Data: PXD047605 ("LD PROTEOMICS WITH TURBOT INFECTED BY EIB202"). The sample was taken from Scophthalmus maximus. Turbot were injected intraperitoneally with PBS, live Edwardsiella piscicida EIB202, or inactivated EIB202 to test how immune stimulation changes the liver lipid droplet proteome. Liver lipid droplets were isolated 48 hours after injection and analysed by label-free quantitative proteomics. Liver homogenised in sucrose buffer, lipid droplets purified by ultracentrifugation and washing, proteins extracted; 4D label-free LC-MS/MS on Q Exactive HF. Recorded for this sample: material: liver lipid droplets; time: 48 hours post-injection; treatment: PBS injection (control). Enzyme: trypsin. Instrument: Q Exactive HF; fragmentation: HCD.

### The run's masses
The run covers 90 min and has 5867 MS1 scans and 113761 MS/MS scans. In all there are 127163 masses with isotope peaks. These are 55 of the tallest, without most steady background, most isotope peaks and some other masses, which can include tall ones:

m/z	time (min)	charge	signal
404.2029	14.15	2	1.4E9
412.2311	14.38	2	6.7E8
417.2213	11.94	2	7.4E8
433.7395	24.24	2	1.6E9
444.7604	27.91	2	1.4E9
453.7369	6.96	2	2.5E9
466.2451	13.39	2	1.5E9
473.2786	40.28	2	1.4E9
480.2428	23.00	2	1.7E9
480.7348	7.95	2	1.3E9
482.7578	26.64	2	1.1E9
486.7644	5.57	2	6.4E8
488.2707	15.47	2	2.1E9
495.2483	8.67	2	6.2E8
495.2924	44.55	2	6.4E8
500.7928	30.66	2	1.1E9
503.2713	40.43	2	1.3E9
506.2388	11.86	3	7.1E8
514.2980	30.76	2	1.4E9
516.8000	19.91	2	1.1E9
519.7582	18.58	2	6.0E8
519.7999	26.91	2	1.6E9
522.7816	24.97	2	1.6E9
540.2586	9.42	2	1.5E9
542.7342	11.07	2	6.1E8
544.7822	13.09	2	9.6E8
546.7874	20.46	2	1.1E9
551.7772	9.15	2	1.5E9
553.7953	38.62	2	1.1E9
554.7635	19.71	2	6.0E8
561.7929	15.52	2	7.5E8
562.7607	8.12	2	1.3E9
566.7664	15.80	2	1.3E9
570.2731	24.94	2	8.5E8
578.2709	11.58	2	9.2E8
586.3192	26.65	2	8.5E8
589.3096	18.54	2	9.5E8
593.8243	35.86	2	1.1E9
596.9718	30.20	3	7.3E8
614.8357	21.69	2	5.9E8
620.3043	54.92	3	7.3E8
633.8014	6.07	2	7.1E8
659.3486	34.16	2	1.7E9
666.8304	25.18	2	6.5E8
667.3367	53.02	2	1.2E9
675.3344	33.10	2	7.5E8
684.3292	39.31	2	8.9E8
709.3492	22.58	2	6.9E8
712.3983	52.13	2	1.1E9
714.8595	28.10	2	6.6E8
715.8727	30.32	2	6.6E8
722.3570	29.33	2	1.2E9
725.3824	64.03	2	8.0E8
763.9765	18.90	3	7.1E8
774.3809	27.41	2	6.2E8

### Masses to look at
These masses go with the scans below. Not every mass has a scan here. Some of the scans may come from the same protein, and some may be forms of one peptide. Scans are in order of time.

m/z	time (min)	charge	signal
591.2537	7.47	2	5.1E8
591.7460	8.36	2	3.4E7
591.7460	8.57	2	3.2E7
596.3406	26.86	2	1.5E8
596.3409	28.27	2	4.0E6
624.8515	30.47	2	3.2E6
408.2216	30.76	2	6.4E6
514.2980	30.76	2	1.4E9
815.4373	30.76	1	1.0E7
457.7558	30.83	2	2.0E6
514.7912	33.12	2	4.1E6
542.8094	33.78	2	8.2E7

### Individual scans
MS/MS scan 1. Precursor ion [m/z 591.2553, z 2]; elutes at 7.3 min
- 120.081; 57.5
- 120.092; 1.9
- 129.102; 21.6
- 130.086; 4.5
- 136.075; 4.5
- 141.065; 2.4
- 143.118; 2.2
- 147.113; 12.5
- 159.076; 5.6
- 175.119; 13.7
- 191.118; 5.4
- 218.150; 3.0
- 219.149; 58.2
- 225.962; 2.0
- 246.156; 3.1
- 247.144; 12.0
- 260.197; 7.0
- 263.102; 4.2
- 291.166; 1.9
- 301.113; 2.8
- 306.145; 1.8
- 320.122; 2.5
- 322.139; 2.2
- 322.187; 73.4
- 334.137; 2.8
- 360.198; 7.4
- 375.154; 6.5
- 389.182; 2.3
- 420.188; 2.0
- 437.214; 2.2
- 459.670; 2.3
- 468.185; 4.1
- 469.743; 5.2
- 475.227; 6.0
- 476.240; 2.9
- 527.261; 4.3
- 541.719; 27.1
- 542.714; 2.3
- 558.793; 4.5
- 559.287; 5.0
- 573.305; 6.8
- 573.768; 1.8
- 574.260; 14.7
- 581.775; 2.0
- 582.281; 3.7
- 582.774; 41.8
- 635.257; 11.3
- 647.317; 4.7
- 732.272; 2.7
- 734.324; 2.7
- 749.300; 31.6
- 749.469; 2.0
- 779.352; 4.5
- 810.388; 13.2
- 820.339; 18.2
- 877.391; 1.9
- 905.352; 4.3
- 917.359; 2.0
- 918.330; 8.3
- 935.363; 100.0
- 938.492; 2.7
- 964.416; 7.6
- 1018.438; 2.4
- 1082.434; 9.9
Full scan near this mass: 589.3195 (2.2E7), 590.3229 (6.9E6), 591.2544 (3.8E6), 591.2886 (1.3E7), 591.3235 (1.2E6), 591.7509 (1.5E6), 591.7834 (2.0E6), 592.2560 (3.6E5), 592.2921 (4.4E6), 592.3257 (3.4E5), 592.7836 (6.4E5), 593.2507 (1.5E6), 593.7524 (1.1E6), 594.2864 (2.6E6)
Candidate: VFDANC(cam)DNAR - near certain
Source protein: Putative keratin type I cytoskeletal 18-like isoform 2 (SMAX5B_002699, A0A2U9C280)
Peaks accounted for: 120.081 (immonium F) | 175.119 (y1) | 219.149 (a2) | 246.156 (y2) | 247.144 (b2) | 263.102 (int. FD) | 301.113 (int. DAN) | 360.198 (y3) | 375.154 (y6^2) | 459.670 (y8-NH3^2) | 468.185 (y8^2) | 475.227 (y4) | 541.719 (y9^2) | 635.257 (y5) | 732.272 (y6-NH3) | 749.300 (y6) | 820.339 (y7) | 917.359 (y8-H2O) | 935.363 (y8) | 1082.434 (y9)

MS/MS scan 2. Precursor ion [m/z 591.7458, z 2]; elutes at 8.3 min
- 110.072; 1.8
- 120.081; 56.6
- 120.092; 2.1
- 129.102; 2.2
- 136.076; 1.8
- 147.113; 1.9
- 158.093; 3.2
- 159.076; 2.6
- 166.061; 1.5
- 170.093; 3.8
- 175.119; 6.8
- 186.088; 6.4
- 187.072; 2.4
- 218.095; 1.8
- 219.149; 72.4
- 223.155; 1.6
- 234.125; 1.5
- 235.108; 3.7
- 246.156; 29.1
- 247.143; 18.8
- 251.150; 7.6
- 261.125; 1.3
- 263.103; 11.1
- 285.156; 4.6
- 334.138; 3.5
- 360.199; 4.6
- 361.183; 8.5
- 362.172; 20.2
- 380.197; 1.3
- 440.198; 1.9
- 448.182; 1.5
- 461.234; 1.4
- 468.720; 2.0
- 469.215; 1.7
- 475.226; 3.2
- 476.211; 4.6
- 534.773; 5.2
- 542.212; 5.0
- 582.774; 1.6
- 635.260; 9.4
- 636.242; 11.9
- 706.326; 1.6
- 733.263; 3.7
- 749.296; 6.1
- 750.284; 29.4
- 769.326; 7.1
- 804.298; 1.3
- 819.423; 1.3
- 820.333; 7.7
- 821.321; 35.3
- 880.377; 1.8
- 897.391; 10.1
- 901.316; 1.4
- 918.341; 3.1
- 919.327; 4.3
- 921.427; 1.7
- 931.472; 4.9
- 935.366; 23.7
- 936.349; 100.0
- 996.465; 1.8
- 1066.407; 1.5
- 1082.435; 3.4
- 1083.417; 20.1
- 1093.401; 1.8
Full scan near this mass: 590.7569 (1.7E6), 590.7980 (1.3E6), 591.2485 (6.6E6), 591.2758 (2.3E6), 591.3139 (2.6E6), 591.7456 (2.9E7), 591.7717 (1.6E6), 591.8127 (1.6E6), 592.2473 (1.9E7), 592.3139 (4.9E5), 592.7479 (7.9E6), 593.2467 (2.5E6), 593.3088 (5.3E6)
Against scan 1, this peptide measures about 0.98 Da heavier. Shared peaks include scan 1's b2, y1 and y2. Moved by the same mass: that scan's y3 to 361.183, y4 to 476.211, y5 to 636.242, y6 to 750.284, y7 to 821.321.
Candidate: VFDANC(cam)DN(deam)AR - likely; VFDAN(deam)C(cam)DNAR - long shot
The site of the modification is ambiguous.
Source protein: Putative keratin type I cytoskeletal 18-like isoform 2 (SMAX5B_002699, A0A2U9C280)
Peaks accounted for under the best match: 120.081 (immonium F) | 158.093 (y1-NH3) | 159.076 (int. DA-CO) | 175.119 (y1) | 186.088 (int. AN) | 187.072 (int. DA) | 219.149 (a2) | 235.108 (int. FD-CO) | 246.156 (y2) | 247.143 (b2) | 263.103 (int. FD) | 334.138 (int. FDA) | 361.183 (y3) | 362.172 (b3) | 448.182 (int. FDAN) | 476.211 (y4) | 542.212 (y9^2) | 636.242 (y5) | 733.263 (y6-NH3) | 750.284 (y6) | 804.298 (b7-H2O) | 821.321 (y7) | 918.341 (y8-H2O) | 919.327 (b8-H2O) | 936.349 (y8) | 1083.417 (y9)

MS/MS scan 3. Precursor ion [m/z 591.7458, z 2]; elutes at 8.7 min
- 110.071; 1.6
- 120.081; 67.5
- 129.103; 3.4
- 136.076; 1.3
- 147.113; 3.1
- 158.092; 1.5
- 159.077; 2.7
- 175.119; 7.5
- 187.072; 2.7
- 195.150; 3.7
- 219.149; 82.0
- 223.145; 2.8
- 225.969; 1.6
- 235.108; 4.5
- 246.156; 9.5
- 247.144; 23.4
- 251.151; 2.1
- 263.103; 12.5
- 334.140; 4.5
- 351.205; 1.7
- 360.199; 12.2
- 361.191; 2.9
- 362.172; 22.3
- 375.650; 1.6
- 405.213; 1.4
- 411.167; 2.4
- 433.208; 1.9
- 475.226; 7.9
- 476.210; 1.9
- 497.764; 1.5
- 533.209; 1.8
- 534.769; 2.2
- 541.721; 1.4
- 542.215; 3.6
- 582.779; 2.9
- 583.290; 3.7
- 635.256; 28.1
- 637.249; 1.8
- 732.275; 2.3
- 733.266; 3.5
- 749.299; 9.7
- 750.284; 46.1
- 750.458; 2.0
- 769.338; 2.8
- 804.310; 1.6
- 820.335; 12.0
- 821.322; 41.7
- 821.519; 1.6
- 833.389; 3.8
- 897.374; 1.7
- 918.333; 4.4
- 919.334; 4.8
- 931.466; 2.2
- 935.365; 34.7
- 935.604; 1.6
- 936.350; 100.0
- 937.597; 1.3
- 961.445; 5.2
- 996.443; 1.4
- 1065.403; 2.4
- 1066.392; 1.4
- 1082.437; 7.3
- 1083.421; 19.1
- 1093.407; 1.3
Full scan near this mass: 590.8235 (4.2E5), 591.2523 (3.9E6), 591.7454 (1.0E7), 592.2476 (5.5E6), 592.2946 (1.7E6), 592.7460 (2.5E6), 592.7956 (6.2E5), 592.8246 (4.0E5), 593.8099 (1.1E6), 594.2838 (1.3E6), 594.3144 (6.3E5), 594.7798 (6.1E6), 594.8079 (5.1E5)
Against scan 1, the neutral mass is about 0.98 Da heavier. Recurring here: scan 1's b2, y1, y2, y3, y4 and y5. Shifted by that mass, divided by the ion's charge: scan 1's y6 to 750.284, y6^2 to 375.650, y7 to 821.322, y8 to 936.350, y9 to 1083.421.
Candidate: VFDAN(deam)C(cam)DNAR - near certain
Source protein: Putative keratin type I cytoskeletal 18-like isoform 2 (SMAX5B_002699, A0A2U9C280)
Peaks accounted for: 120.081 (immonium F) | 158.092 (y1-NH3) | 159.077 (int. DA-CO) | 175.119 (y1) | 187.072 (int. DA) | 219.149 (a2) | 235.108 (int. FD-CO) | 246.156 (y2) | 247.144 (b2) | 263.103 (int. FD) | 334.140 (int. FDA) | 360.199 (y3) | 362.172 (b3) | 375.650 (y6^2) | 405.213 (a4) | 411.167 (y7^2) | 433.208 (b4) | 475.226 (y4) | 533.209 (y9-H2O^2) | 542.215 (y9^2) | 635.256 (y5) | 732.275 (y6-H2O) | 733.266 (y6-NH3) | 750.284 (y6) | 821.322 (y7) | 918.333 (y8-H2O) | 919.334 (b8-H2O) | 936.350 (y8) | 1065.403 (y9-H2O) | 1066.392 (y9-NH3) | 1083.421 (y9)

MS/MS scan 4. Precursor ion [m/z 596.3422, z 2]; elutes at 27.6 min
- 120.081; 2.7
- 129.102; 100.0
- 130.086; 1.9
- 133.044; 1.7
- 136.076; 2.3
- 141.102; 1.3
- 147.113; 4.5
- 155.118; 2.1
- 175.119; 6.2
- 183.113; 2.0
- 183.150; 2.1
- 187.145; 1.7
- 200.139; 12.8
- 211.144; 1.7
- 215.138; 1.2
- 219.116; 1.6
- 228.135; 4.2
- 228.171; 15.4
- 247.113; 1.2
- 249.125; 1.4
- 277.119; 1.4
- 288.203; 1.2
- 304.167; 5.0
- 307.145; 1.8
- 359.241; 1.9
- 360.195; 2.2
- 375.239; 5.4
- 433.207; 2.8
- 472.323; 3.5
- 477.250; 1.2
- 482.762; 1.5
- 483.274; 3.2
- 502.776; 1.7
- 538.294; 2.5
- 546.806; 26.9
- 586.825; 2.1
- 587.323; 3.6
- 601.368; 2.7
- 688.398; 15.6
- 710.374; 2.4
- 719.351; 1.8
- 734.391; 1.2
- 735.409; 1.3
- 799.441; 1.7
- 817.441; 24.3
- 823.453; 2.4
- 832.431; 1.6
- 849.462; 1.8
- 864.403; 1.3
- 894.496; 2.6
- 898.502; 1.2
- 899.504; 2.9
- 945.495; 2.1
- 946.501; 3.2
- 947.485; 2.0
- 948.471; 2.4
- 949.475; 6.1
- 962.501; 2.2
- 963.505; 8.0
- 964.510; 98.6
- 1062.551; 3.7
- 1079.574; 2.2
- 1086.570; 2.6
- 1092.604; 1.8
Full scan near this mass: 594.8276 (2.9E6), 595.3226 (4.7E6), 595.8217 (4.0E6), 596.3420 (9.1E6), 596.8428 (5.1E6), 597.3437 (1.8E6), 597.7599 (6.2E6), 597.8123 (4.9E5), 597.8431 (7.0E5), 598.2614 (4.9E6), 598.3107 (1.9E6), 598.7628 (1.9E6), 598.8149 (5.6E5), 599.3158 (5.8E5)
Candidate: VKFESELAIR - near certain
Source protein: Putative keratin type I cytoskeletal 18-like isoform 2 (SMAX5B_002699, A0A2U9C280)
Peaks accounted for: 120.081 (immonium F) | 175.119 (y1) | 211.144 (b2-NH3) | 228.171 (b2) | 249.125 (int. FE-CO) | 277.119 (int. FE) | 288.203 (y2) | 359.241 (y3) | 375.239 (b3) | 472.323 (y4) | 482.762 (y8^2) | 538.294 (y9-NH3^2) | 546.806 (y9^2) | 601.368 (y5) | 688.398 (y6) | 817.441 (y7) | 946.501 (y8-H2O) | 947.485 (y8-NH3) | 964.510 (y8) | 1092.604 (y9)
Probable co-eluting peptide: LGQALTEVYAK, charge 2, m/z 596.83; its peaks: 147.113 (y1) | 710.374 (y6) | 823.453 (y7) | 894.496 (y8) | 1079.574 (y10)

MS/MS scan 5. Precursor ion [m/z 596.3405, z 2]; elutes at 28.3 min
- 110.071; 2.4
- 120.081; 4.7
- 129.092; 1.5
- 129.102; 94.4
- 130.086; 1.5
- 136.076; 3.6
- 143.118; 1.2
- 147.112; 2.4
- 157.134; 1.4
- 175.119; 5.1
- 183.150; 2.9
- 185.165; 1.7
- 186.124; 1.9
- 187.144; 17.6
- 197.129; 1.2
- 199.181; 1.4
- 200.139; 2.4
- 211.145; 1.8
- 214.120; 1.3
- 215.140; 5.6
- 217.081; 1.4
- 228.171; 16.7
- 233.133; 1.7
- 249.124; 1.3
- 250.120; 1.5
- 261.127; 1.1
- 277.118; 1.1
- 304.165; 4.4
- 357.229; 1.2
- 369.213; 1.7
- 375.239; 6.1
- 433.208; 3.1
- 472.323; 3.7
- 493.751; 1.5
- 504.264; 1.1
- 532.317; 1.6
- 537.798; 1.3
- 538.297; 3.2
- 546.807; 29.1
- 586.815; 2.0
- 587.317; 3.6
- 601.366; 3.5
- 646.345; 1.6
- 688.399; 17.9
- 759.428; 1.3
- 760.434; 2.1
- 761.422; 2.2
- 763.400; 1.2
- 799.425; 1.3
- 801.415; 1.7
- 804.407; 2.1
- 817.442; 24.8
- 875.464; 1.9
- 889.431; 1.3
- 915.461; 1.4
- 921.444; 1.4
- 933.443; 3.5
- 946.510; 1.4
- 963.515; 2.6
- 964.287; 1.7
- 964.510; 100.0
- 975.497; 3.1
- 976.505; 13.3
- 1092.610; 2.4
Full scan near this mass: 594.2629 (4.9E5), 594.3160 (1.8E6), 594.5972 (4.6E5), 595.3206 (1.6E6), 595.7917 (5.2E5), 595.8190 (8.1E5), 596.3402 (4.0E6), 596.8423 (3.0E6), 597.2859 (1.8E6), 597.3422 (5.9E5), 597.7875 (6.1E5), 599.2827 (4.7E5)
Same precursor as scan 4. Shared peaks include scan 4's y1, y4, y5, y6, y7, y8, y9 and y9^2.
Candidate: VKFESELAIR - near certain
Source protein: Putative keratin type I cytoskeletal 18-like isoform 2 (SMAX5B_002699, A0A2U9C280)
Peaks accounted for: 120.081 (immonium F) | 175.119 (y1) | 211.145 (b2-NH3) | 217.081 (int. ES) | 228.171 (b2) | 249.124 (int. FE-CO) | 277.118 (int. FE) | 357.229 (b3-H2O) | 375.239 (b3) | 472.323 (y4) | 537.798 (y9-H2O^2) | 538.297 (y9-NH3^2) | 546.807 (y9^2) | 601.366 (y5) | 688.399 (y6) | 799.425 (y7-H2O) | 817.442 (y7) | 964.510 (y8) | 1092.610 (y9)

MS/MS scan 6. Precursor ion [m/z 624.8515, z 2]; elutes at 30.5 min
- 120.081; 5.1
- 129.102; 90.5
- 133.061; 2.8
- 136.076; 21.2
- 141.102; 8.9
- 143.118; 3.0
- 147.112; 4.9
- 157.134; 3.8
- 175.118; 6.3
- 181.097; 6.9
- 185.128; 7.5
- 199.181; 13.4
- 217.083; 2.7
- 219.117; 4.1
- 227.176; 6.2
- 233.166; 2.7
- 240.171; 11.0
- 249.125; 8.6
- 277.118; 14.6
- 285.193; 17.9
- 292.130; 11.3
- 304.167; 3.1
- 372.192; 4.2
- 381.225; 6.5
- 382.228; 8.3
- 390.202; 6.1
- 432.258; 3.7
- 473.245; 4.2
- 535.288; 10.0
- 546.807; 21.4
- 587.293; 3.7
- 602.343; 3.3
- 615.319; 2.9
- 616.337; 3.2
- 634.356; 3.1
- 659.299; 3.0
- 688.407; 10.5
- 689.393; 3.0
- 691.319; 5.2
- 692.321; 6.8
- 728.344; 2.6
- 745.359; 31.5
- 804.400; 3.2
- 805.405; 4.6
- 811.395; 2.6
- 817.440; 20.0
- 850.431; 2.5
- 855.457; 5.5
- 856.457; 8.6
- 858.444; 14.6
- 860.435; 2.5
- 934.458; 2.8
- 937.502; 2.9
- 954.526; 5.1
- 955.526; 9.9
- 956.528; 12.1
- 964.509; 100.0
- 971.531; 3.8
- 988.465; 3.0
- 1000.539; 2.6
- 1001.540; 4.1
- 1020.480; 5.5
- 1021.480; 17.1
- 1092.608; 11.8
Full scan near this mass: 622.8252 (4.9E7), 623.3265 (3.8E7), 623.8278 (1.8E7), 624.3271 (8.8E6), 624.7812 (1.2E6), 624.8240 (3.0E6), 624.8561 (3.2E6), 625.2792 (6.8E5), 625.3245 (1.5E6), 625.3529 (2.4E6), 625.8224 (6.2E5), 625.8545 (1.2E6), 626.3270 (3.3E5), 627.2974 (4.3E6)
Against scan 4, this peptide measures about 57.02 Da heavier. Shared peaks include that scan's y1, y6, y7, y8, y9 and y9^2. Moved by the same mass: that scan's b2 to 285.193, b3 to 432.258.
Candidate: (cam)-VKFESELAIR - likely
Source protein: Putative keratin type I cytoskeletal 18-like isoform 2 (SMAX5B_002699, A0A2U9C280), if the peptide is right
Peaks accounted for: 120.081 (immonium F) | 129.102 (a1) | 157.134 (int. LA-CO) | 175.118 (y1) | 185.128 (int. LA) | 217.083 (int. ES) | 249.125 (int. FE-CO) | 277.118 (int. FE) | 285.193 (b2) | 432.258 (b3) | 546.807 (y9^2) | 616.337 (prec-NH3^2) | 688.407 (y6) | 817.440 (y7) | 964.509 (y8) | 1092.608 (y9)

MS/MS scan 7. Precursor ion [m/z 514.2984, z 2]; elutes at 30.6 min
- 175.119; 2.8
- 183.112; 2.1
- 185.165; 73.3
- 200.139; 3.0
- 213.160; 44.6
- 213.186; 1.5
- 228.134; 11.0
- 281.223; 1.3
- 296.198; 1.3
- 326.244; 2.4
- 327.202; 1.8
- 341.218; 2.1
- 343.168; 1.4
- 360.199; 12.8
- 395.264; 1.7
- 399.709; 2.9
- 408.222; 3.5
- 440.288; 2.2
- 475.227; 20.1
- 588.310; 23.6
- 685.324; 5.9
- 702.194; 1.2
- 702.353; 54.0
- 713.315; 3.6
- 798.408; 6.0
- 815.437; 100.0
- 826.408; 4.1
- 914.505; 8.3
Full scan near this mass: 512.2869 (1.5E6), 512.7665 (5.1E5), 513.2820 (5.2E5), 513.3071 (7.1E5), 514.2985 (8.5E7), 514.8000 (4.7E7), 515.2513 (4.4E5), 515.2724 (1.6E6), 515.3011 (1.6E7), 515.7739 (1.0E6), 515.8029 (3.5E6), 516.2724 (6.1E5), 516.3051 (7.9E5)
Candidate: LVLNIDNAR - near certain
Source protein: Putative keratin type I cytoskeletal 18-like isoform 2 (SMAX5B_002699, A0A2U9C280)
Peaks accounted for: 175.119 (y1) | 185.165 (a2) | 200.139 (int. LN-CO) | 213.160 (b2) | 228.134 (int. LN) | 326.244 (b3) | 327.202 (int. VLN) | 341.218 (int. LNI) | 360.199 (y3) | 399.709 (y7-NH3^2) | 408.222 (y7^2) | 440.288 (b4) | 475.227 (y4) | 588.310 (y5) | 685.324 (y6-NH3) | 702.353 (y6) | 798.408 (y7-NH3) | 815.437 (y7) | 914.505 (y8)

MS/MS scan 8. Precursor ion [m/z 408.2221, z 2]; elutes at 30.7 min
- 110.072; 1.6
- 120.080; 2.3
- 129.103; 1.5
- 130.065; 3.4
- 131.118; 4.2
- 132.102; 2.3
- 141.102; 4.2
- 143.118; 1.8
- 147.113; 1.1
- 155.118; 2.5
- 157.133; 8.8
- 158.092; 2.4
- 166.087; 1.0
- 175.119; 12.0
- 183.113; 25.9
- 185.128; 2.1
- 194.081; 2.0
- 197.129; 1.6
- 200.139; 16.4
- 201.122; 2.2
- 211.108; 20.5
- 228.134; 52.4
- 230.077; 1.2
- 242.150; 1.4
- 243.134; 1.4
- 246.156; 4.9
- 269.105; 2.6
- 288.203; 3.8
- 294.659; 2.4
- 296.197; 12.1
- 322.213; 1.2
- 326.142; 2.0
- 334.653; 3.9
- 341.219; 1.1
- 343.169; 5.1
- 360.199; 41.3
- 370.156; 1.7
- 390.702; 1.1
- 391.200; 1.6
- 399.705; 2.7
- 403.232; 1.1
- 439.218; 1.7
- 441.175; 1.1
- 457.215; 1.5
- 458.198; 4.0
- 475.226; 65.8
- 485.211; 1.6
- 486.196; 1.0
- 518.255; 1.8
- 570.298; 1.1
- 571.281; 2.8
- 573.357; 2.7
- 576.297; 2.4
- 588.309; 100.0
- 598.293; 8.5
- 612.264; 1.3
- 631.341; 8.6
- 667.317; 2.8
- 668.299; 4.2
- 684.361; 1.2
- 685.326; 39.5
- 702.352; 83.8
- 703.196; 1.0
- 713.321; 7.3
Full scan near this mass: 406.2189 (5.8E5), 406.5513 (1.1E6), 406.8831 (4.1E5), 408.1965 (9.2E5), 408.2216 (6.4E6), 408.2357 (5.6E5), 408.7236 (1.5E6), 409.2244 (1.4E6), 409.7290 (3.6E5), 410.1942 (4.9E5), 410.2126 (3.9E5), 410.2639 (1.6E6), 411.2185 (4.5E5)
Against scan 7, the neutral mass is about 212.15 Da lighter. The two peak together, so the shorter may have broken off the longer in the ion source. Shared peaks include scan 7's y1, y3, y4, y5 and y6. Moved by the same mass: that scan's b4 to 228.134 (b2 here).
Candidate: LNIDNAR - near certain
Source protein: Putative keratin type I cytoskeletal 18-like isoform 2 (SMAX5B_002699, A0A2U9C280)
Peaks accounted for: 158.092 (y1-NH3) | 175.119 (y1) | 200.139 (a2) | 211.108 (b2-NH3) | 228.134 (b2) | 230.077 (int. DN) | 246.156 (y2) | 294.659 (y5^2) | 341.219 (b3) | 343.169 (y3-NH3) | 360.199 (y3) | 399.705 (prec-NH3^2) | 439.218 (b4-NH3) | 457.215 (y4-H2O) | 458.198 (y4-NH3) | 475.226 (y4) | 571.281 (y5-NH3) | 588.309 (y5) | 685.326 (y6-NH3) | 702.352 (y6)

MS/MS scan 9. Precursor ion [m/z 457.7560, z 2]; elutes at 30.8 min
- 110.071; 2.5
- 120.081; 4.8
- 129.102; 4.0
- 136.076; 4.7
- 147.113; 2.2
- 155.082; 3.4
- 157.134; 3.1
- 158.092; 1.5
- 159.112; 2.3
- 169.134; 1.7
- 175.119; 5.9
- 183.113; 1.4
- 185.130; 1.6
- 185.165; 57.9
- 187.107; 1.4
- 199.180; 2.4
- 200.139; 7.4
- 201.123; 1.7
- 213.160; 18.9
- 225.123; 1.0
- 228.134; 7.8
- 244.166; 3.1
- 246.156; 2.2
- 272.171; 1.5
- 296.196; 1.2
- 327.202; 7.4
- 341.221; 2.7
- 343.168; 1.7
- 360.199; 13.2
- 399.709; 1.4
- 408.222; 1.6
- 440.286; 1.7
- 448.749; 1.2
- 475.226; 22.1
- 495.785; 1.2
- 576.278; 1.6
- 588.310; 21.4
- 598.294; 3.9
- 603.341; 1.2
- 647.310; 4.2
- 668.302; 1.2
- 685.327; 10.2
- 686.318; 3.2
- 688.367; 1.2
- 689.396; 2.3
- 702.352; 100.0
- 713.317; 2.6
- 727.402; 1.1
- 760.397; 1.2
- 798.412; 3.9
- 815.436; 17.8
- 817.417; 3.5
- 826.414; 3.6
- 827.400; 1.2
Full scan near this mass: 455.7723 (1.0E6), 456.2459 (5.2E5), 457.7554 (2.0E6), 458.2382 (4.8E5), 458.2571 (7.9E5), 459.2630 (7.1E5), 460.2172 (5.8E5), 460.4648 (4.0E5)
Against scan 8, this peptide measures about 99.07 Da heavier. The peaks in common include scan 8's y1, y2, y3, y4, y5 and y6. Moved by the same mass: that scan's b2 to 327.202 (b3 here), b3 to 440.286 (b4 here).
Candidate: VLNIDNAR - near certain
Source protein: Putative keratin type I cytoskeletal 18-like isoform 2 (SMAX5B_002699, A0A2U9C280)
Peaks accounted for: 158.092 (y1-NH3) | 175.119 (y1) | 185.165 (a2) | 200.139 (int. LN-CO) | 213.160 (b2) | 228.134 (int. LN) | 246.156 (y2) | 327.202 (b3) | 341.221 (int. LNI) | 343.168 (y3-NH3) | 360.199 (y3) | 399.709 (y7-NH3^2) | 408.222 (y7^2) | 440.286 (b4) | 448.749 (prec-H2O^2) | 475.226 (y4) | 588.310 (y5) | 685.327 (y6-NH3) | 702.352 (y6) | 798.412 (y7-NH3) | 815.436 (y7)

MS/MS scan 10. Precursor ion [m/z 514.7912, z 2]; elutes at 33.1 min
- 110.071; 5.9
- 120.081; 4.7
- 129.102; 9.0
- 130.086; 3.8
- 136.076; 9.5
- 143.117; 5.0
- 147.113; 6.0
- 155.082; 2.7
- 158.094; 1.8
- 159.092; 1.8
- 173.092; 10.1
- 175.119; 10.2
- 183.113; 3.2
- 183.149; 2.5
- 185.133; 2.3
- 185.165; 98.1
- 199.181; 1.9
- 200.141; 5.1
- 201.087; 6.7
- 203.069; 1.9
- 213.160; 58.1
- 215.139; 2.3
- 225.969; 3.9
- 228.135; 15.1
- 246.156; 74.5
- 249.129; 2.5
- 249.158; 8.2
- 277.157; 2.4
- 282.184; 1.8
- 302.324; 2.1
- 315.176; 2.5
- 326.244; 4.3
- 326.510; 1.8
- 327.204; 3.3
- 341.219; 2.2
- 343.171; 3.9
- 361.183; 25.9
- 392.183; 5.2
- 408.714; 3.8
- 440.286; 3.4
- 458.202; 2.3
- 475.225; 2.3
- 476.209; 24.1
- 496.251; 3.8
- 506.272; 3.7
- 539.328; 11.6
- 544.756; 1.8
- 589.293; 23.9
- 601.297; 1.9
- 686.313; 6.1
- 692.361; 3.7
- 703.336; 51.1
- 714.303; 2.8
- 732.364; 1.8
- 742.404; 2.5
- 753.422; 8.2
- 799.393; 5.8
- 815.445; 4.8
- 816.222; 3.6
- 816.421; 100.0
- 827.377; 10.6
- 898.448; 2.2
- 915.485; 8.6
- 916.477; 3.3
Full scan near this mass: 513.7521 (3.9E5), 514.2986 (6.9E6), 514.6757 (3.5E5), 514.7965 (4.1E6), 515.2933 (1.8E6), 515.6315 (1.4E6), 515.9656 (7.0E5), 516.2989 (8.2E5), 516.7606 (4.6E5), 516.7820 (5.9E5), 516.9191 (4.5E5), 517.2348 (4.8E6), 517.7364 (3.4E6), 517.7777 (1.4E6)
Relative to scan 7, this peptide measures about 0.99 Da heavier. Recurring here: scan 7's b2, b3, b4 and y1. Moved by the same mass: scan 7's y3 to 361.183, y4 to 476.209, y5 to 589.293, y6 to 703.336, y7 to 816.421.
Candidate: LVLNIDN(deam)AR - near certain
Source protein: Putative keratin type I cytoskeletal 18-like isoform 2 (SMAX5B_002699, A0A2U9C280)
Peaks accounted for: 158.094 (y1-NH3) | 175.119 (y1) | 185.165 (a2) | 200.141 (int. LN-CO) | 213.160 (b2) | 228.135 (int. LN) | 246.156 (y2) | 326.244 (b3) | 327.204 (int. VLN) | 341.219 (int. LNI) | 343.171 (y3-H2O) | 361.183 (y3) | 408.714 (y7^2) | 440.286 (b4) | 458.202 (y4-H2O) | 476.209 (y4) | 506.272 (prec-NH3^2) | 589.293 (y5) | 686.313 (y6-NH3) | 703.336 (y6) | 799.393 (y7-NH3) | 816.421 (y7) | 915.485 (y8)

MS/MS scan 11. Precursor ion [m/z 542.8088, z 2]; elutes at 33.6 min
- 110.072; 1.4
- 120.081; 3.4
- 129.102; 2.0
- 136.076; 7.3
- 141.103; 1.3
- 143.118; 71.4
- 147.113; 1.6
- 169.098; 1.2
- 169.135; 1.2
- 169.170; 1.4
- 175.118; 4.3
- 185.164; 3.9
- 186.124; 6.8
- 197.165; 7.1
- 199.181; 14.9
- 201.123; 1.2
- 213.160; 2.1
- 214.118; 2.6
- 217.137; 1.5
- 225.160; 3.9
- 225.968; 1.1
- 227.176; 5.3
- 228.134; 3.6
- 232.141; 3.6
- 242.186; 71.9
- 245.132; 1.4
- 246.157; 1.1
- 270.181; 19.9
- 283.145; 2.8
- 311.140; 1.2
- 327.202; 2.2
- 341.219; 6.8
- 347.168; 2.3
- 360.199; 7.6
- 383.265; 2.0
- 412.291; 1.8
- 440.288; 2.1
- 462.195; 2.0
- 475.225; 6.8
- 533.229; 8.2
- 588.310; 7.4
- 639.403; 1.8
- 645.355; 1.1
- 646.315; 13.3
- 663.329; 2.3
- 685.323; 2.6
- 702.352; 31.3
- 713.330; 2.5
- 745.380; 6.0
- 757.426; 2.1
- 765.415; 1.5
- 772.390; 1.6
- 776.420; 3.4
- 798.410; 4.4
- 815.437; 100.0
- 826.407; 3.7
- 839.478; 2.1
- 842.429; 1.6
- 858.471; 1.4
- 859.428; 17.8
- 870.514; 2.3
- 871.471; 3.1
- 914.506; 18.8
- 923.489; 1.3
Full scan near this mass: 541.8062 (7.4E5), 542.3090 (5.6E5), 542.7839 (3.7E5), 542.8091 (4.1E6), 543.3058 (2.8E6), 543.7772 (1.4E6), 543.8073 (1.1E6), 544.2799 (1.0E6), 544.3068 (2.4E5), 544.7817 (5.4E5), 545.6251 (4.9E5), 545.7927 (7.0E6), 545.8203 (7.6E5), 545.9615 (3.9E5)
Against scan 7, the neutral mass is about 57.02 Da heavier. The peaks in common include scan 7's y1, y3, y4, y5, y6, y7 and y8. Shifted by that mass: that scan's b2 to 270.181, b3 to 383.265.
Candidate: (cam)-LVLNIDNAR - very likely
Source protein: Putative keratin type I cytoskeletal 18-like isoform 2 (SMAX5B_002699, A0A2U9C280)
Peaks accounted for: 143.118 (a1) | 175.118 (y1) | 185.164 (int. VL-CO) | 213.160 (int. VL) | 228.134 (int. LN) | 242.186 (a2) | 246.157 (y2) | 270.181 (b2) | 327.202 (int. VLN) | 341.219 (int. LNI) | 360.199 (y3) | 383.265 (b3) | 440.288 (int. VLNI) | 475.225 (y4) | 588.310 (y5) | 685.323 (y6-NH3) | 702.352 (y6) | 798.410 (y7-NH3) | 815.437 (y7) | 914.506 (y8)

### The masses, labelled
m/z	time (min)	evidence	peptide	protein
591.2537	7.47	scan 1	VFDANC(cam)DNAR	Putative keratin type I cytoskeletal 18-like isoform 2 (A0A2U9C280)
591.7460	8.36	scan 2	VFDANC(cam)DN(deam)AR (site uncertain)	Putative keratin type I cytoskeletal 18-like isoform 2 (A0A2U9C280)
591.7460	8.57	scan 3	VFDAN(deam)C(cam)DNAR	Putative keratin type I cytoskeletal 18-like isoform 2 (A0A2U9C280)
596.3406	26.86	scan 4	VKFESELAIR	Putative keratin type I cytoskeletal 18-like isoform 2 (A0A2U9C280)
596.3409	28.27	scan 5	VKFESELAIR	Putative keratin type I cytoskeletal 18-like isoform 2 (A0A2U9C280)
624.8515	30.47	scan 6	(cam)-VKFESELAIR (uncertain)	Putative keratin type I cytoskeletal 18-like isoform 2 (A0A2U9C280), if the peptide is right
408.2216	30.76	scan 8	LNIDNAR	Putative keratin type I cytoskeletal 18-like isoform 2 (A0A2U9C280)
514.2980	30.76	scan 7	LVLNIDNAR	Putative keratin type I cytoskeletal 18-like isoform 2 (A0A2U9C280)
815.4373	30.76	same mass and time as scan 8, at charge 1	LNIDNAR	Putative keratin type I cytoskeletal 18-like isoform 2 (A0A2U9C280)
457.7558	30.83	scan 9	VLNIDNAR	Putative keratin type I cytoskeletal 18-like isoform 2 (A0A2U9C280)
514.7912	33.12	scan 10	LVLNIDN(deam)AR	Putative keratin type I cytoskeletal 18-like isoform 2 (A0A2U9C280)
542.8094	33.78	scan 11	(cam)-LVLNIDNAR	Putative keratin type I cytoskeletal 18-like isoform 2 (A0A2U9C280)

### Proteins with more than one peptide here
- Scans 1, 2, 3, 4, 5, 7, 8, 9, 10 and 11: 5 peptides of Putative keratin type I cytoskeletal 18-like isoform 2 (SMAX5B_002699, A0A2U9C280). These scans cover residues 148-166 and 174-183 of its 435 residues. Scan 6 may belong here too.